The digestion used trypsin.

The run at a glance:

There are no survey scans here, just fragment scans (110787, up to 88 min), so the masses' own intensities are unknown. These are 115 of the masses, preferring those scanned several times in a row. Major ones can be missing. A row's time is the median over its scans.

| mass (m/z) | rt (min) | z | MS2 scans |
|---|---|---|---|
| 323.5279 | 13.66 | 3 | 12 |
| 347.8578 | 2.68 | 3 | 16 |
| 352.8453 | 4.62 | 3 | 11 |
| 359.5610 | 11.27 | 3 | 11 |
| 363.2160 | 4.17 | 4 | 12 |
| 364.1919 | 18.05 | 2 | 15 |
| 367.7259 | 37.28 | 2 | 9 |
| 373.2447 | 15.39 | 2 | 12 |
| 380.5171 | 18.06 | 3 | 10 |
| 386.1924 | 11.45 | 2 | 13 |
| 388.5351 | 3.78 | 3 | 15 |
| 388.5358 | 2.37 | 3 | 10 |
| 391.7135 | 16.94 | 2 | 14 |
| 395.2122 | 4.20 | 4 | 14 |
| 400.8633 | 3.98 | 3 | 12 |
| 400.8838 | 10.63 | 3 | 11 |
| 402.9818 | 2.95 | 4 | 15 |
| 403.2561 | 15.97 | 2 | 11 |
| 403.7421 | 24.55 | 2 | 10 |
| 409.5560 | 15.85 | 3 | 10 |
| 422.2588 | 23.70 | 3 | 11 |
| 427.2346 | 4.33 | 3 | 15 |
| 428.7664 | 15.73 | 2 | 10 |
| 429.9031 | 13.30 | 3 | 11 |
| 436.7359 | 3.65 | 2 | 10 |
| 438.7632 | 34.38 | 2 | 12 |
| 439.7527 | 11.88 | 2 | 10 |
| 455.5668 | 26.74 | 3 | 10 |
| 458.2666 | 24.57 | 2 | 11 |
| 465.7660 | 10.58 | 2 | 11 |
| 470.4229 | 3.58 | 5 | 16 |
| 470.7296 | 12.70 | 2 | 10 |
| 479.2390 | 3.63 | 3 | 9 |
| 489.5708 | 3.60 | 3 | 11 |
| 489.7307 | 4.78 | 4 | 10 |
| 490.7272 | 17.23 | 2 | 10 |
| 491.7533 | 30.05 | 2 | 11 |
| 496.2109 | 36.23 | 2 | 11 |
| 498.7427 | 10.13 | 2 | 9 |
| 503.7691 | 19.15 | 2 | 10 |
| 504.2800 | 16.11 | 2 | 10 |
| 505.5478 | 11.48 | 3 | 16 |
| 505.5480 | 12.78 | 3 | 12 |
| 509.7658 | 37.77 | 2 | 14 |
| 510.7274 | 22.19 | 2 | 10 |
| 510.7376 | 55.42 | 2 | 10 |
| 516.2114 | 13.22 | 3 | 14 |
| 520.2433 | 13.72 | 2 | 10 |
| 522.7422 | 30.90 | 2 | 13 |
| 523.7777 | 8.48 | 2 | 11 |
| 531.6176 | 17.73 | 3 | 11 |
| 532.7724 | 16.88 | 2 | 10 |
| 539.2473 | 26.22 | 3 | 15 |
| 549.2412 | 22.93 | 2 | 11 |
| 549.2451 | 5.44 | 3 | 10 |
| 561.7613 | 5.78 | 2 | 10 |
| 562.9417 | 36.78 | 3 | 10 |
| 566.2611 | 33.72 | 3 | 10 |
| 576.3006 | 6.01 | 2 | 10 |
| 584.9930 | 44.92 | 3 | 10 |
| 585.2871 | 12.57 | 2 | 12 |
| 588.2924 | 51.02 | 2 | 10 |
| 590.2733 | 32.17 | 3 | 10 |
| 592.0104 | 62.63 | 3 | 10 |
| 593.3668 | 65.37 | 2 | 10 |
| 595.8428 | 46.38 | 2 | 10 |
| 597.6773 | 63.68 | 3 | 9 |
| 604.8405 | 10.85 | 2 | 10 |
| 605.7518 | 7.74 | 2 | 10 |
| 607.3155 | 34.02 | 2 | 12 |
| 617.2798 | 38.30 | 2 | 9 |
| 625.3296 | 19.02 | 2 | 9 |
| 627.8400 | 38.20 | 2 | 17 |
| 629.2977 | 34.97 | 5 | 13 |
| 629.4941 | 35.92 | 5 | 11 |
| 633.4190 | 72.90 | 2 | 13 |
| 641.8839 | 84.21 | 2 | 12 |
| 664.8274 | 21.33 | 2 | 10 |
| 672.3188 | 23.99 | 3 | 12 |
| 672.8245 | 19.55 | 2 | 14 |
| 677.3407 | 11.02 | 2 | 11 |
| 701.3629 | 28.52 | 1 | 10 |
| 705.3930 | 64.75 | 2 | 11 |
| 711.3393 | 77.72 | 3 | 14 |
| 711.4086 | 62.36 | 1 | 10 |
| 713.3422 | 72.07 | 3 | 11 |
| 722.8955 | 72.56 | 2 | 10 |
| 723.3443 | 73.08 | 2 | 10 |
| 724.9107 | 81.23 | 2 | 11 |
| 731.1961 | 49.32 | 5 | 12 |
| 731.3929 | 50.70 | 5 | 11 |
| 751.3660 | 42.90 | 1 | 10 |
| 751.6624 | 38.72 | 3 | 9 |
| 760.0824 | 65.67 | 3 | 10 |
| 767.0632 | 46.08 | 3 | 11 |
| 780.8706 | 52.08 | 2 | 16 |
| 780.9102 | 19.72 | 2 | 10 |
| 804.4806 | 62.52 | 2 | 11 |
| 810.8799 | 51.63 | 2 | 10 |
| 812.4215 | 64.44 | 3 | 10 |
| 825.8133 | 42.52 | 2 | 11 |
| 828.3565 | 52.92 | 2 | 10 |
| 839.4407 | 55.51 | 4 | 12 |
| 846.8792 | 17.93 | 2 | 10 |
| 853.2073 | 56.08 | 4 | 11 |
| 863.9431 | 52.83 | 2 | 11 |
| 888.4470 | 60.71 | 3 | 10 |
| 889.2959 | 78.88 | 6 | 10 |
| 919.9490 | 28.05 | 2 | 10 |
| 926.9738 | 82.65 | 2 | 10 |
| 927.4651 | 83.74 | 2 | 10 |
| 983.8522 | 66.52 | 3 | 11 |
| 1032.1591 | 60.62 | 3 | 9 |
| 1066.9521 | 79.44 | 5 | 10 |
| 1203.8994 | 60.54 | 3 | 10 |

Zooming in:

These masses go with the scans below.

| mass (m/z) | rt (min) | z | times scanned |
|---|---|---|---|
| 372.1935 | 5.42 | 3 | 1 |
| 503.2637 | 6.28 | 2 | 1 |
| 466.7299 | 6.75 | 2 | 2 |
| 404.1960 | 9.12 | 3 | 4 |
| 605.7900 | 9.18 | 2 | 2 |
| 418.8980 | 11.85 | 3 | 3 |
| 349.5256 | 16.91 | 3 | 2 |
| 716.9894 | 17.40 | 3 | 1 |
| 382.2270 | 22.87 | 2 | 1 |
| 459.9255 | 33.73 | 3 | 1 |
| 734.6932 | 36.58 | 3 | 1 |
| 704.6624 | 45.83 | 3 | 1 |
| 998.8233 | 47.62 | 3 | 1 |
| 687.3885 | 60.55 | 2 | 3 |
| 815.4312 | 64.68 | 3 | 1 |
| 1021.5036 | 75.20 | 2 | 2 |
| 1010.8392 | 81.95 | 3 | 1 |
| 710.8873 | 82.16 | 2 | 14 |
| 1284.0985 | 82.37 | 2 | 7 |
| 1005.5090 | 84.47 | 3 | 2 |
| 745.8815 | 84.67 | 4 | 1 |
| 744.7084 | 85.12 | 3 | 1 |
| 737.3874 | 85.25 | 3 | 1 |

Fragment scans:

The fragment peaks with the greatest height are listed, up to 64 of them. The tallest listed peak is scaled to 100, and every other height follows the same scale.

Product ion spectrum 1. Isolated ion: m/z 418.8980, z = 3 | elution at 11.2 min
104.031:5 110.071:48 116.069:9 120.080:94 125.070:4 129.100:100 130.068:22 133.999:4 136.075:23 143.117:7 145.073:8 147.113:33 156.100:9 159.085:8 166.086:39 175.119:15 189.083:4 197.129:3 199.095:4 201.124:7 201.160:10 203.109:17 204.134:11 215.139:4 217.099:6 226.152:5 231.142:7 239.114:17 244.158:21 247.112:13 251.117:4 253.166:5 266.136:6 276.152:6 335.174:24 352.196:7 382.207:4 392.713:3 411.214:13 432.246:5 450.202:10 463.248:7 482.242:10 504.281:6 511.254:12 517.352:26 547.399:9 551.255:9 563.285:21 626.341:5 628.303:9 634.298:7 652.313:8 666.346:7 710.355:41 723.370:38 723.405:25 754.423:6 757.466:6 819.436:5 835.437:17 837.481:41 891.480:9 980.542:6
Ion assignments:
129.100	y1-H2O
110.071	immonium H
147.113	y1
130.068	y2-NH3^2+
563.285	y9^2+
628.303	y5
891.480	b7
754.423	b6
276.152	y2
Matches:
1) KNLRNQHSEK with an M+1 precursor [0.75]

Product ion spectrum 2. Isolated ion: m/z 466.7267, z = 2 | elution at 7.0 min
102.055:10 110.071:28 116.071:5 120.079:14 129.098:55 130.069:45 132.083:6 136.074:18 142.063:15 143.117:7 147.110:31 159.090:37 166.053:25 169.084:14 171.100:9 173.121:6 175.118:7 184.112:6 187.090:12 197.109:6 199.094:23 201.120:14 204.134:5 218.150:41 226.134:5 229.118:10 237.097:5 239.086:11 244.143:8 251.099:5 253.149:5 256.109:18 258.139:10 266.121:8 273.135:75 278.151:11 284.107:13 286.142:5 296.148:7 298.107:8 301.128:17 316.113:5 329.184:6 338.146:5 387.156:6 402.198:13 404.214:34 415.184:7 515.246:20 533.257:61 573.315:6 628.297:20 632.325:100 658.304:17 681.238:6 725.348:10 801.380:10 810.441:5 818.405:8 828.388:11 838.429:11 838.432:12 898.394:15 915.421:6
Ion assignments:
632.325	y6
273.135	a2
533.257	y5
218.150	y2
159.090	immonium W
404.214	y4
147.110	y1
515.246	y5-H2O
301.128	b2
801.380	y7-NH3
102.055	immonium E
229.118	int(VE)
818.405	y7
415.184	int(VEGE)
329.184	y3-H2O
316.113	int(EGE)
286.142	int(VEG)
Matches:
1) NWVEGEAK [0.99]

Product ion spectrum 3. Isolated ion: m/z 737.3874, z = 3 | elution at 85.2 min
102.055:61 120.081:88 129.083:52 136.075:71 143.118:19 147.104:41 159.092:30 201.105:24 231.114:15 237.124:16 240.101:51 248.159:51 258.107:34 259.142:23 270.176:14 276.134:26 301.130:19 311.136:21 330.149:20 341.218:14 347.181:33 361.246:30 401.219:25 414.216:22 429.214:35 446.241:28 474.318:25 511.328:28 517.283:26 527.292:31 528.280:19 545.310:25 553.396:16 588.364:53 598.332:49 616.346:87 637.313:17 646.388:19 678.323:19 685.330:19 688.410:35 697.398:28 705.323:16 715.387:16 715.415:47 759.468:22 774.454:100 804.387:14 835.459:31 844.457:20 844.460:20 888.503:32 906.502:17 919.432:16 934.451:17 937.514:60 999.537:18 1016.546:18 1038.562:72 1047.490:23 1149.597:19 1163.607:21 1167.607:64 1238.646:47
Ion assignments:
774.454	y6
120.081	immonium F
616.346	b6
1038.562	y8
136.075	immonium Y
1167.607	y9
102.055	immonium E
937.514	y7
248.159	y2
240.101	int(EQ-H2O)
598.332	b6-H2O
1238.646	y10
715.415	b7
429.214	b4-NH3
258.107	int(EQ)
361.246	y3
159.092	immonium W
697.398	b7-H2O
446.241	b4
276.134	b2
545.310	b5
414.216	int(WNL)
330.149	b3-NH3
844.457	b8
528.280	b5-NH3
1149.597	y9-H2O
301.130	int(WN)
341.218	int(NLI)
Matches:
1) QFAVVAVEQAETYWNLITK [0.99]

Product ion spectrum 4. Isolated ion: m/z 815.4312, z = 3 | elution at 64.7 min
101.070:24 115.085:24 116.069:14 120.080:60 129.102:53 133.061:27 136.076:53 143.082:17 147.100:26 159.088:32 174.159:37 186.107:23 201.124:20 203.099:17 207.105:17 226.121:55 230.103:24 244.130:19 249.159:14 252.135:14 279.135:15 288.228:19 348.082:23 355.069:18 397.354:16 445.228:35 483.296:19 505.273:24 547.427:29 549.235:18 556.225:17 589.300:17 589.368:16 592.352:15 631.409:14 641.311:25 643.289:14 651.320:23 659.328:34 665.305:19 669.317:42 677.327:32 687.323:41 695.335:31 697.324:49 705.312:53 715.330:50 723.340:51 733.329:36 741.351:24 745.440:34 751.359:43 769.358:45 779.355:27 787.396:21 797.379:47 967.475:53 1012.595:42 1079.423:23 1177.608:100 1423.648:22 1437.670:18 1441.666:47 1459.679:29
Ion assignments:
1177.608	y10
120.080	immonium F
129.102	y1-H2O
967.475	y8
101.070	a1
483.296	b4
589.300	y10^2+
Matches:
1) QIQLIVDTEPQPITFDLTNEK with an M+2 precursor [0.30]

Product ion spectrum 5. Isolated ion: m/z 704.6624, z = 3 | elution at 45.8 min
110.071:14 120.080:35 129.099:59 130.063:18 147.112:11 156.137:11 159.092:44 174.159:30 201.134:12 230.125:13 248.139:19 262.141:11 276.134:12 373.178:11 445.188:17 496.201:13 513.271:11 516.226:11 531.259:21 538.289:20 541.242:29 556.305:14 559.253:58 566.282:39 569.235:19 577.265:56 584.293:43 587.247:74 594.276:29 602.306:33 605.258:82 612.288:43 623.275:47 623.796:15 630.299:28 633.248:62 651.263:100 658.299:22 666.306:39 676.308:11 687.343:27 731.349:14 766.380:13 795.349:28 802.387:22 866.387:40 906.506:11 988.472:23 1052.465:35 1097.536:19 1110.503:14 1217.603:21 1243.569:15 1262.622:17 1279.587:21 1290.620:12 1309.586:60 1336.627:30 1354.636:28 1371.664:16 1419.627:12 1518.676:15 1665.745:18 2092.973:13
Ion assignments:
120.080	immonium F
1665.745	y14
1518.676	y13
110.071	immonium H
1110.503	y9
262.141	y2
147.112	y1
Matches:
1) QGFLFVDGHDFTQEEVDK with an M+1 precursor [0.65]

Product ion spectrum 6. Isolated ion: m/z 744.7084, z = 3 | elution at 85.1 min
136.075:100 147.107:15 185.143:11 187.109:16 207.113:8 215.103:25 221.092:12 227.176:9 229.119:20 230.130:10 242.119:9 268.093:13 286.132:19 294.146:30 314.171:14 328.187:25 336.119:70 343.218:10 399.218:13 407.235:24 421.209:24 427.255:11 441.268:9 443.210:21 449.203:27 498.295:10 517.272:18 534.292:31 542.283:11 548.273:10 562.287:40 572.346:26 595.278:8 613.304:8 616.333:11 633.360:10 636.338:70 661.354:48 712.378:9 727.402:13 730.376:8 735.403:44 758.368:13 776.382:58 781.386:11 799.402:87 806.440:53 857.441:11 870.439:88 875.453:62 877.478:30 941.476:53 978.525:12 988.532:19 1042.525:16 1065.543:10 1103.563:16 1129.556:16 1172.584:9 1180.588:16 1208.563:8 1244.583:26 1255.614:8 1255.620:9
Ion assignments:
136.075	immonium Y
870.439	y7
799.402	y6
336.119	b3
636.338	y5
875.453	b8
776.382	b7
941.476	y8
806.440	y7-CH4SO
661.354	b6
735.403	y6-CH4SO
562.287	b5
534.292	a5
877.478	y8-CH4SO
294.146	y2
449.203	b4
1244.583	y11
328.187	int(LVD)
215.103	int(VD)
421.209	a4
407.235	y3
443.210	int(DVID)
229.119	int(DL)
988.532	b9
1042.525	y9
1180.588	y11-CH4SO
1103.563	b10
187.109	int(VD-CO)
1129.556	y10
314.171	int(VDV)
758.368	b7-H2O
221.092	b2
978.525	y9-CH4SO
781.386	y6-H2O
857.441	b8-H2O
427.255	int(LVDV)
633.360	a6
1172.584	b11-H2O
227.176	int(LL)
441.268	int(DLLV)
Matches:
1) YGDLLVDVIDSTAAYTQLM(ox)K [0.99]

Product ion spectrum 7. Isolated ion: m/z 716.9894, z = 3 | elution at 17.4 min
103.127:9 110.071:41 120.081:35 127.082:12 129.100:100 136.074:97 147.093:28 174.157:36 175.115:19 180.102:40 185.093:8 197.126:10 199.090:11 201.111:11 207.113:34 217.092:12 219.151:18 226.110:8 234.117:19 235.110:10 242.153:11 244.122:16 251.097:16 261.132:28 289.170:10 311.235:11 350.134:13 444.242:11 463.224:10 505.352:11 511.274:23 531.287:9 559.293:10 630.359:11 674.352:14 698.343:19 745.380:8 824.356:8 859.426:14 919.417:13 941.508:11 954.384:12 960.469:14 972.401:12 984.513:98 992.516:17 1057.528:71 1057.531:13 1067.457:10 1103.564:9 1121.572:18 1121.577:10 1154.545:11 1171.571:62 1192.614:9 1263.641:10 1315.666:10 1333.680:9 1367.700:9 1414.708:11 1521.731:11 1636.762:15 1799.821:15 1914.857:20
Ion assignments:
984.513	y9
136.074	immonium Y
110.071	immonium H
207.113	a2
1914.857	y17
1121.572	y10
1636.762	y15
1799.821	y16
674.352	y6
350.134	b3
1521.731	y14
242.153	int(VAA)
235.110	b2
1263.641	y12
1103.564	y10-H2O
1192.614	y11
Matches:
1) YADYDEEAAHPNVAAEVER [0.99]
Further peaks fit a co-eluting peptide: IM(ox)NPTNDVLENR/2 at m/z 716.35, with y4 531.287, y5 630.359, y7 859.426, y9 1057.531, y10 1171.571

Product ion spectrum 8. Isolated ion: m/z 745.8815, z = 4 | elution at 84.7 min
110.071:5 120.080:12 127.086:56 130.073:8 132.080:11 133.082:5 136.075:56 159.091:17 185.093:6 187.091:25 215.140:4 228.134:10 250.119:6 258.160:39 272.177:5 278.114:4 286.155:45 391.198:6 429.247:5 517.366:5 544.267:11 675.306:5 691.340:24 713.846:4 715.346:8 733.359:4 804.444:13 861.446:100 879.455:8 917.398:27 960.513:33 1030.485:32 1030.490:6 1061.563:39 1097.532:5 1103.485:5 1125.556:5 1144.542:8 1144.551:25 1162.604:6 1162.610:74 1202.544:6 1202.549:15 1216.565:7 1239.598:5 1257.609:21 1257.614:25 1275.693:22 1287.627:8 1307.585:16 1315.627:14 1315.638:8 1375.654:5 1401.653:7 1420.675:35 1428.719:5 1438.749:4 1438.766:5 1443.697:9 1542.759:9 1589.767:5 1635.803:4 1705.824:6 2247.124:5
Ion assignments:
861.446	y8
1162.610	y11
136.075	immonium Y
286.155	b2
258.160	a2
1061.563	y10
960.513	y9
691.340	y6
1275.693	y12
159.091	immonium W
1202.549	b10
1315.627	b11
120.080	immonium F
544.267	y5
228.134	int(LN)
1542.759	b13
1705.824	b14
391.198	int(LNY)
250.119	int(NY-CO)
110.071	immonium H
429.247	y4
1428.719	b12
2247.124	y20
278.114	int(NY)
215.140	int(LT)
1438.749	y13
Matches:
1) VWLSFTHDTDILNYLTTVGLFDD(-h2o)GKK [0.50]
2) VWLSFTHDTDILNYLTTVGLFD(-h2o)DGKK [0.05]

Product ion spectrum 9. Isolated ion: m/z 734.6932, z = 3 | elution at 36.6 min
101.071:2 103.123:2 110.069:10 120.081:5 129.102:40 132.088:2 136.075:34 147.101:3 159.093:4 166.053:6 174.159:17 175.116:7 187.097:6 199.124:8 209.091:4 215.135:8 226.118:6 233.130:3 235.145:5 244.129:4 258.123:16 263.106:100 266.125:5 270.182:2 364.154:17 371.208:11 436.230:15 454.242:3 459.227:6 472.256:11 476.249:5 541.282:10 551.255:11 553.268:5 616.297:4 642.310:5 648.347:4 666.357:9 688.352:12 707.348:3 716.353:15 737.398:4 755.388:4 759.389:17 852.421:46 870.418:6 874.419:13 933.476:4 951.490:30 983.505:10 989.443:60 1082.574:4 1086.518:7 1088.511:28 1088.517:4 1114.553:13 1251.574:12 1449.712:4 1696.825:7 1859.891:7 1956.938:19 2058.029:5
Ion assignments:
989.443	y9
852.421	b8
136.075	immonium Y
951.490	b9
1088.511	y10
759.389	y7
1114.553	b10
874.419	y8
688.352	y6
1251.574	y11
541.282	y5
110.069	immonium H
666.357	b6
175.116	y1
476.249	b9^2+
553.268	b5
266.125	b2
120.081	immonium F
737.398	b7
648.347	b6-H2O
933.476	b9-H2O
101.071	immonium Q
Matches:
1) HQLSSLADVYVN(deam)DAFGTAHR [0.99]

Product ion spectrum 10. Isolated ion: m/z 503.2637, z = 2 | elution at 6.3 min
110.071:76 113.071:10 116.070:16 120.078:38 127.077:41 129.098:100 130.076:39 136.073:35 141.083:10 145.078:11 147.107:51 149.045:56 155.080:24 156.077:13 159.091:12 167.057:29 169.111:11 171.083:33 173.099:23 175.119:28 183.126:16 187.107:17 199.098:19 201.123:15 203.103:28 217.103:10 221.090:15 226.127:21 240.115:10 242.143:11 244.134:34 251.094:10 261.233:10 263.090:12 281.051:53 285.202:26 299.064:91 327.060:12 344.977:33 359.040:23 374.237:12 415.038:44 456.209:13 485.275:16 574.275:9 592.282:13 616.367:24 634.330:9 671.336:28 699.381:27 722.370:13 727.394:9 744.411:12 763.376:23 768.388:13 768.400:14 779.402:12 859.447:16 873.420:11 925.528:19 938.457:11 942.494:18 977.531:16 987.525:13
Ion assignments:
175.119	y1
699.381	y7-CH4SO
763.376	y7
873.420	y8-H2O
634.330	y6
Matches:
1) IQEGAAM(ox)IR with an M+1 precursor [0.40]

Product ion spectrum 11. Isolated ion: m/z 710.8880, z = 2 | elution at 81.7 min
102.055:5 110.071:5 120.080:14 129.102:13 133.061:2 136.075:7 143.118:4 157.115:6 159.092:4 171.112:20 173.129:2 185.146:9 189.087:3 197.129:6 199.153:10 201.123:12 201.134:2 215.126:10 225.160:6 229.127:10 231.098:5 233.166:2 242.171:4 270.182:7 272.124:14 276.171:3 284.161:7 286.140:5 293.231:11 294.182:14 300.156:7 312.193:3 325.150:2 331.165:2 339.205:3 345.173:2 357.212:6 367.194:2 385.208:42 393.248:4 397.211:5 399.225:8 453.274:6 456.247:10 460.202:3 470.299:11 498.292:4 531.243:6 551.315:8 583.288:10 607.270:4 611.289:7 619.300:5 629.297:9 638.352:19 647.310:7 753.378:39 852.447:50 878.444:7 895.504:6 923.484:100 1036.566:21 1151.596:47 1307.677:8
Ion assignments:
923.484	y9
852.447	y8
1151.596	y11
385.208	b4
753.378	y7
1036.566	y10
171.112	b2
638.352	y6
120.080	immonium F
272.124	int(GVD)
294.182	y2
129.102	y1-H2O
470.299	a5
1307.677	y13
399.225	int(VDIA)
551.315	y5
270.182	b3
300.156	int(DIA)
357.212	a4
286.140	int(AVD)
143.118	a2
393.248	y3
498.292	b5
189.087	int(ST)
276.171	y2-H2O
367.194	b4-H2O
Matches:
1) LGVDIAVDSTGVFK [0.99]

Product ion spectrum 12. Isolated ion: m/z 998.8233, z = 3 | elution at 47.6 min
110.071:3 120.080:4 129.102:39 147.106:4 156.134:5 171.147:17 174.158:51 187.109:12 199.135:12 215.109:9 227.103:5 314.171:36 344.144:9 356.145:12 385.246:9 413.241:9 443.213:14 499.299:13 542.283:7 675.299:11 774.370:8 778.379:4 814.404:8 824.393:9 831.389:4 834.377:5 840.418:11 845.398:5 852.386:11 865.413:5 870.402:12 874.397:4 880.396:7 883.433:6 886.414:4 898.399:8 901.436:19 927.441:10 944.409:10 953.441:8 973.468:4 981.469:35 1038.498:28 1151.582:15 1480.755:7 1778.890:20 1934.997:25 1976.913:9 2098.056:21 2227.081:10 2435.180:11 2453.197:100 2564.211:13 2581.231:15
Ion assignments:
2453.197	y22
314.171	b3
1038.498	y9
1934.997	y18
2098.056	y19
1778.890	y16
901.436	y8
171.147	a2
1151.582	y10
443.213	int(VDVE)
2564.211	y23-H2O
499.299	y4
356.145	int(EPE)
2435.180	y22-H2O
840.418	y15^2+
675.299	int(PEEYGV)
2227.081	y20
385.246	a4
413.241	b4
344.144	int(DVE)
814.404	y7
1480.755	y13
542.283	b5
883.433	y8-H2O
227.103	int(EP)
110.071	immonium H
Matches:
1) VVDVEPEEYGVVAQDTIIHSEGEPINR [0.99]

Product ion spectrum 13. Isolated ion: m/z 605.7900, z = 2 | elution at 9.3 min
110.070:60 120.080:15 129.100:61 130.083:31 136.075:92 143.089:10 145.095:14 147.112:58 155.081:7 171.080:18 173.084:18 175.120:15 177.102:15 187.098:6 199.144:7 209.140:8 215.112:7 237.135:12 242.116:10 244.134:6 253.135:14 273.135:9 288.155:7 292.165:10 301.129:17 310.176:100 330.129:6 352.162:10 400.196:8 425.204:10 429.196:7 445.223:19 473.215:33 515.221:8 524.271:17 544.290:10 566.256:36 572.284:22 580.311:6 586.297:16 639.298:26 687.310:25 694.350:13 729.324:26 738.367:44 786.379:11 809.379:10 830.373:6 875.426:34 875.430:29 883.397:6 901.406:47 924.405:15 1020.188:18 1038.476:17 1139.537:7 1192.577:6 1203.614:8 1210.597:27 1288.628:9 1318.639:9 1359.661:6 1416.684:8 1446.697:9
Ion assignments:
310.176	y2
136.075	immonium Y
110.070	immonium H
147.112	y1
901.406	b8
738.367	y6
875.426	y7
473.215	b4
639.298	y5
687.310	b6
572.284	b5
301.129	int(YH)
524.271	y4
145.095	a2
237.135	int(HV)
786.379	b7
425.204	y3
292.165	y2-H2O
544.290	a5
352.162	int(HVD)
273.135	int(YH-CO)
515.221	int(YHVD)
400.196	int(YHV)
209.140	int(HV-CO)
155.081	b2-H2O
1139.537	y9
429.196	int(VDVD)
883.397	b8-H2O
330.129	int(DVD)
Matches:
1) ATYHVDVDYK [0.99]

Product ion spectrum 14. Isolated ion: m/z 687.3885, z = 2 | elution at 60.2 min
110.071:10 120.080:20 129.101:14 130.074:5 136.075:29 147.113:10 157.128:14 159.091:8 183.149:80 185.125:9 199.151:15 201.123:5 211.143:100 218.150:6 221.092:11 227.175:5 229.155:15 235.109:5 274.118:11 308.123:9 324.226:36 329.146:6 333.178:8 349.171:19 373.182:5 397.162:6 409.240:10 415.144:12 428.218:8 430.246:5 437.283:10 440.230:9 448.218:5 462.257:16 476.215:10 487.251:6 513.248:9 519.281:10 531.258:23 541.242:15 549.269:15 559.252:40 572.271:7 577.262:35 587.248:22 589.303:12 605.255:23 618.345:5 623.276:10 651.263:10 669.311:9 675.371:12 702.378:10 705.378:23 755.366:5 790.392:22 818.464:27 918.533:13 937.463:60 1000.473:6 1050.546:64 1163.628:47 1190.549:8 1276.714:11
Ion assignments:
211.143	b2
183.149	a2
1050.546	y9
937.463	y8
1163.628	y10
324.226	b3
790.392	y7
120.080	immonium F
349.171	y3
462.257	y4
129.101	y1-H2O
675.371	y6
1276.714	y11
476.215	int(FDNV)
147.113	y1
329.146	int(DNV)
227.175	int(LI)
201.123	int(IS)
Matches:
1) PLILFDNVISDK [0.99]

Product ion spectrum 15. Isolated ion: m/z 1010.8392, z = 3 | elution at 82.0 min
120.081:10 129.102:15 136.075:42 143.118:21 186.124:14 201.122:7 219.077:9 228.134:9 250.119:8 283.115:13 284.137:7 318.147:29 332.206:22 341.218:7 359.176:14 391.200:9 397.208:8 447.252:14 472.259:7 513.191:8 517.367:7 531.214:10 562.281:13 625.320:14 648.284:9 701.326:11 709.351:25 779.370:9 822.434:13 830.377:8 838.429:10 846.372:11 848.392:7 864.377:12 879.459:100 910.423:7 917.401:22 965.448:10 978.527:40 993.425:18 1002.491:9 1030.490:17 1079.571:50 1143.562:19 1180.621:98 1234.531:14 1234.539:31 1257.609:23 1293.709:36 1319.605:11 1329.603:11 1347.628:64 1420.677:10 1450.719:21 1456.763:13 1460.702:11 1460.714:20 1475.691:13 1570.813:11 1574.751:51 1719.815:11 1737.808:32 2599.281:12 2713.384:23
Ion assignments:
879.459	y8
1180.621	y11
1347.628	b11
1574.751	b13
1079.571	y10
136.075	immonium Y
978.527	y9
1293.709	y12
1737.808	b14
1234.539	b10
318.147	b2
709.351	y6
2713.384	y24
129.102	y1-H2O
186.124	int(GK)
447.252	y4
562.281	y5
822.434	y7
1456.763	y13
1570.813	y14
1329.603	b11-H2O
1719.815	b14-H2O
1460.702	b12
120.081	immonium F
779.370	b13-NH3^2+
228.134	int(LN)
391.200	int(LNY)
201.122	int(LS)
341.218	int(ILN)
Matches:
1) VW(diox)LSFTHDTDILNYLTTVGLFDDGKK [0.85]

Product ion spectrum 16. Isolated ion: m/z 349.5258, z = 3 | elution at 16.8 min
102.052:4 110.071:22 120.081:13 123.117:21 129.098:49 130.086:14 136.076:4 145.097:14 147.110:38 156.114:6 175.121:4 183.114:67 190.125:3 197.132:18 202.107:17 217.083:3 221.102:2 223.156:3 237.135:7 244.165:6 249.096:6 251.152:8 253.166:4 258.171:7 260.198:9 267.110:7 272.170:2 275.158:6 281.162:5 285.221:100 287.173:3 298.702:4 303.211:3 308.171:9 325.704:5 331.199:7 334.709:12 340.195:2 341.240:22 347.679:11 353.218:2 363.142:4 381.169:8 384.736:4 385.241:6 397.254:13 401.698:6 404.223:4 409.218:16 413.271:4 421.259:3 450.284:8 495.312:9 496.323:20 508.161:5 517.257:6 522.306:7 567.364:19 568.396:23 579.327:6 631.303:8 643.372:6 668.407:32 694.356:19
Ion assignments: none made
Matches: none found

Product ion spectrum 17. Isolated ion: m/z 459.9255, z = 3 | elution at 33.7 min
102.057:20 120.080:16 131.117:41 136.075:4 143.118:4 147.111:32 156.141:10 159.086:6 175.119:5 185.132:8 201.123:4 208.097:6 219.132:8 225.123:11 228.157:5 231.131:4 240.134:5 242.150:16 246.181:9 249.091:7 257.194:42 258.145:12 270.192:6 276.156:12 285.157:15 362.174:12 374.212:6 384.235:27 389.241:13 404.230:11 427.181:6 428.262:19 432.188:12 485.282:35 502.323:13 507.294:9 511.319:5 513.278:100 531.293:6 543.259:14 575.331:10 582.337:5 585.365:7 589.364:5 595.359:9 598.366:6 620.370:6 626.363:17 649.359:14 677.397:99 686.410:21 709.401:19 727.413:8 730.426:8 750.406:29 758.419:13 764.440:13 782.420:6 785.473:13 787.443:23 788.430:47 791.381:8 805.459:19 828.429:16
Ion assignments:
513.278	b4
485.282	a4
147.111	y1
750.406	y6
384.235	b3
686.410	y6-CH4SO
709.401	b6-H2O
626.363	b5
649.359	y5
502.323	y4
389.241	y3
258.145	y2-H2O
362.174	int(LTM(ox))
276.156	y2
727.413	b6
585.365	y5-CH4SO
270.192	b2
374.212	int(M(ox)LI)
598.366	a5
Matches:
1) RINELTM(ox)LIEK with an M+2 precursor [0.99]

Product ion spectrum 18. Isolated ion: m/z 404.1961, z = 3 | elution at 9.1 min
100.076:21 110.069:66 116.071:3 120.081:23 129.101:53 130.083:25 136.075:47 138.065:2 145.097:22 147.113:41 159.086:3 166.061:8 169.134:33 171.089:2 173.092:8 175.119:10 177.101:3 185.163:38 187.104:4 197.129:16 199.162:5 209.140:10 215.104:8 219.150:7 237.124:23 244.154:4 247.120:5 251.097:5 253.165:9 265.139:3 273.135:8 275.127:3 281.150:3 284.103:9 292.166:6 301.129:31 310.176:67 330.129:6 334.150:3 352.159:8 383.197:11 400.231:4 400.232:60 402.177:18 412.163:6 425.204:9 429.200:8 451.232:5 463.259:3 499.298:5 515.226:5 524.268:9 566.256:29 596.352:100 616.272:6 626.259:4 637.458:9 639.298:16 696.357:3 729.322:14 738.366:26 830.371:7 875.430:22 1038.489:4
Same neutral mass as scan 13, at another charge and at about the same time. Shared peaks include scan 13's y1, y2, y3, y4, y5, y6 and y7.
Ion assignments:
310.176	y2
110.069	immonium H
129.101	y1-H2O
136.075	immonium Y
147.113	y1
738.366	y6
145.097	a2
875.430	y7
402.177	int(TYH)
639.298	y5
425.204	y3
524.268	y4
173.092	b2
352.159	int(HVD)
429.200	int(VDVD)
292.166	y2-H2O
330.129	int(DVD)
515.226	int(YHVD)
451.232	int(HVDV)
1038.489	y8
Matches:
1) ATYHVDVDYK [0.99]

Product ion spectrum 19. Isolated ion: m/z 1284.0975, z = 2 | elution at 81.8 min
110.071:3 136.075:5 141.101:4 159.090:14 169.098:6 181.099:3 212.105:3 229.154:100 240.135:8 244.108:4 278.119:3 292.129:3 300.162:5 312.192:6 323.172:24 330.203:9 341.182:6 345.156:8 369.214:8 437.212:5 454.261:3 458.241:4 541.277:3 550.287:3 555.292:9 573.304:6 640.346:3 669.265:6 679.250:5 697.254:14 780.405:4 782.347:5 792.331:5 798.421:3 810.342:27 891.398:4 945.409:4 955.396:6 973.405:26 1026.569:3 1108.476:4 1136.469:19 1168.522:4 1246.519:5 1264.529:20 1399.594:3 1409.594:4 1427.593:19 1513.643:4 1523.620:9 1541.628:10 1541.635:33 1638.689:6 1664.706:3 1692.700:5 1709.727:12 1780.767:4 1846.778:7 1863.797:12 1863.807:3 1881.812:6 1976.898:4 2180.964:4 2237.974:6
Ion assignments:
229.154	y2
1541.635	b11
810.342	b6
973.405	b7
1264.529	b9
1427.593	b10
1136.469	b8
159.090	immonium W
697.254	b5
1709.727	b13
1863.797	b15-H2O
1523.620	b11-H2O
330.203	y3
555.292	y5-H2O
345.156	int(WGT)
369.214	y4-H2O
240.135	int(PAA)
1881.812	b15
955.396	b7-H2O
341.182	int(PAAT)
312.192	y3-H2O
169.098	int(PA)
1638.689	b12
573.304	y5
669.265	a5
1692.700	b13-NH3
1246.519	b9-H2O
136.075	immonium Y
782.347	a6
792.331	b6-H2O
679.250	b5-H2O
2180.964	b17
141.101	int(PA-CO)
458.241	int(TIWG)
1976.898	b16-H2O
1780.767	b14
945.409	a7
1513.643	a11
1108.476	a8
244.108	int(WG)
110.071	immonium H
292.129	int(YQ)
1026.569	y10
640.346	int(PAATIW)
212.105	int(NP)
1399.594	a10
Matches:
1) EEDWHLYYQYNPAATIWGTPL [0.99]

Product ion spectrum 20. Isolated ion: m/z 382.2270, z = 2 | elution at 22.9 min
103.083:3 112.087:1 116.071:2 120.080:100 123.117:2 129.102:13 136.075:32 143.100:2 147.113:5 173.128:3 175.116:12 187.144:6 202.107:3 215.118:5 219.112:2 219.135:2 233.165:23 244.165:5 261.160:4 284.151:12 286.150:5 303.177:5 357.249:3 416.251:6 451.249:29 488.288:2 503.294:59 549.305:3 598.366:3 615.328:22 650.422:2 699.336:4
Ion assignments: none made
Matches: not identified

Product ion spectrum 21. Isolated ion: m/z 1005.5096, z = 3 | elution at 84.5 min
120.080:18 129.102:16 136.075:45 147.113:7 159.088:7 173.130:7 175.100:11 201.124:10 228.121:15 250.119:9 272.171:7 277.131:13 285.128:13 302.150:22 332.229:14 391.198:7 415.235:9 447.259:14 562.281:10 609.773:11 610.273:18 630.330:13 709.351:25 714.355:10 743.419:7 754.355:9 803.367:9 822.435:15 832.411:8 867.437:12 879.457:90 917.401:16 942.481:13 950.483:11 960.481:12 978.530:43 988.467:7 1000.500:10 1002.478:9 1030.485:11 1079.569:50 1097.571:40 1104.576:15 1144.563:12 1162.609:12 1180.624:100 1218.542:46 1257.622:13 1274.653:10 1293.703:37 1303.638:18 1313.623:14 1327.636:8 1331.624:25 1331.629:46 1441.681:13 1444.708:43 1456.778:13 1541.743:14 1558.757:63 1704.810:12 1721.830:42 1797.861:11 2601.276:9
Against scan 15, this peptide measures about 15.99 Da lighter. Recurring here: scan 15's y6, y7, y8, y9, y10, y11, y12 and y13. Moved by the same mass: that scan's b2 to 302.150, b10 to 1218.542, b11 to 1331.624, b12 to 1444.708, b13 to 1558.757.
Ion assignments:
1180.624	y11
879.457	y8
1558.757	b13
1079.569	y10
1218.542	b10
136.075	immonium Y
978.530	y9
1444.708	b12
1721.830	b14
1293.703	y12
1331.624	b11
709.351	y6
302.150	b2
120.080	immonium F
1303.638	a11
129.102	y1-H2O
822.435	y7
332.229	y3
447.259	y4
1313.623	b11-H2O
1541.743	b13-NH3
1456.778	y13
867.437	y23^3+
1704.810	b14-NH3
1162.609	y11-H2O
609.773	b10^2+
562.281	y5
201.124	int(LS)
415.235	b3
1002.478	b8
147.113	y1
391.198	int(LNY)
173.130	int(LS-CO)
Matches:
1) VW(ox)LSFTHDTDILNYLTTVGLFDDGKK [0.75]

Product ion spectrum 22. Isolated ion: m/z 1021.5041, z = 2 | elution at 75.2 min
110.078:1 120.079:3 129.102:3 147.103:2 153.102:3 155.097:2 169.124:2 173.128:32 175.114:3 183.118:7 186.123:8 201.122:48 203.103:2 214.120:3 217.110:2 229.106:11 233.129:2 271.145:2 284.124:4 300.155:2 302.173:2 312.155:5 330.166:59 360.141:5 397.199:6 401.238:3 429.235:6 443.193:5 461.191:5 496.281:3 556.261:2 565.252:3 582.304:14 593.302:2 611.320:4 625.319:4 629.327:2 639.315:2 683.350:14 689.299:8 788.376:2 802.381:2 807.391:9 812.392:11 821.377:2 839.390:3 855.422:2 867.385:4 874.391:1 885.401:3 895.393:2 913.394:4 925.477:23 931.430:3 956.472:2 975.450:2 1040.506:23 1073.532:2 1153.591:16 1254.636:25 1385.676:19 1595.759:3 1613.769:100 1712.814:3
Ion assignments:
1613.769	y13
330.166	b3
201.122	b2
173.128	a2
1254.636	y10
925.477	y7
1040.506	y8
1385.676	y11
1153.591	y9
683.350	y5
582.304	y4
812.392	y6
807.391	y13^2+
689.299	int(PMMTLD)
429.235	b4
461.191	int(PMMT)
360.141	int(PMM)
312.155	b3-H2O
1595.759	y13-H2O
120.079	immonium F
401.238	a4
302.173	a3
639.315	b6-H2O
788.376	b7
Matches:
1) TVEVPMMTLDLETPYFR [0.99]

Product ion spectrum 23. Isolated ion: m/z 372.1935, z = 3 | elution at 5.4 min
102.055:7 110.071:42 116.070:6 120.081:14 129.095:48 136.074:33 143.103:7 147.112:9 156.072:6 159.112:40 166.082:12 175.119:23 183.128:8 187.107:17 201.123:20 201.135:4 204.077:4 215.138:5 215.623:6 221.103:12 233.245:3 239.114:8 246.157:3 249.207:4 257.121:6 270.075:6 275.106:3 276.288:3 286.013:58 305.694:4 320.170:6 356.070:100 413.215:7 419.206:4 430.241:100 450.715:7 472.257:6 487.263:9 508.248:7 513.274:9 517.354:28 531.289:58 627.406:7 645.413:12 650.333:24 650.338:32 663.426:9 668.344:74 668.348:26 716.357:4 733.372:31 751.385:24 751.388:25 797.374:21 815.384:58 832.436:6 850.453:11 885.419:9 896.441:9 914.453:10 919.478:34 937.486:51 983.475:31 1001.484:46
Ion assignments:
430.241	y4
531.289	y5
815.384	y7
937.486	y9-CH4SO
1001.484	y9
110.071	immonium H
650.338	y6-H2O
983.475	y9-H2O
668.348	y6
751.385	y7-CH4SO
175.119	y1
797.374	y7-H2O
201.123	b2
850.453	y8-CH4SO
914.453	y8
513.274	y5-H2O
896.441	y8-H2O
413.215	y4-NH3
215.623	y4^2+
246.157	y2
Matches:
1) LSVM(ox)HTPSAR [0.99]

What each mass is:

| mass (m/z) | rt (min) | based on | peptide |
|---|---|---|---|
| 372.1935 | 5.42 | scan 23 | LSVM(ox)HTPSAR |
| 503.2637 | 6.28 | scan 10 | IQEGAAM(ox)IR with an M+1 precursor (only a guess) |
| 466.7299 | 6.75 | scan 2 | NWVEGEAK |
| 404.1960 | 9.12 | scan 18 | ATYHVDVDYK |
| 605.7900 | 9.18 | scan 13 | ATYHVDVDYK |
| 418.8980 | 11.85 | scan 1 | KNLRNQHSEK with an M+1 precursor (uncertain) |
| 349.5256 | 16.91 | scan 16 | unlabelled |
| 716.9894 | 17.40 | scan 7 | YADYDEEAAHPNVAAEVER |
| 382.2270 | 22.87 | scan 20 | unlabelled |
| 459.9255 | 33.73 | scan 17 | RINELTM(ox)LIEK with an M+2 precursor |
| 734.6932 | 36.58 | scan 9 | HQLSSLADVYVN(deam)DAFGTAHR |
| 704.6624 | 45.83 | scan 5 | QGFLFVDGHDFTQEEVDK with an M+1 precursor (uncertain) |
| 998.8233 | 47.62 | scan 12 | VVDVEPEEYGVVAQDTIIHSEGEPINR |
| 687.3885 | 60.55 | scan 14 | PLILFDNVISDK |
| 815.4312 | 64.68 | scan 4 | QIQLIVDTEPQPITFDLTNEK with an M+2 precursor (only a guess) |
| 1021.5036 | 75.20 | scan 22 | TVEVPMMTLDLETPYFR |
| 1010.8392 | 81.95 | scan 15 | VW(diox)LSFTHDTDILNYLTTVGLFDDGKK |
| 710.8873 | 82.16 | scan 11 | LGVDIAVDSTGVFK |
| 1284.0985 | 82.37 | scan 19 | EEDWHLYYQYNPAATIWGTPL |
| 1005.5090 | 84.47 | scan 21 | VW(ox)LSFTHDTDILNYLTTVGLFDDGKK (uncertain) |
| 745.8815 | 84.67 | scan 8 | VWLSFTHDTDILNYLTTVGLFDD(-h2o)GKK (only a guess) |
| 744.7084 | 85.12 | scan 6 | YGDLLVDVIDSTAAYTQLM(ox)K |
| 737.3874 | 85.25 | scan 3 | QFAVVAVEQAETYWNLITK |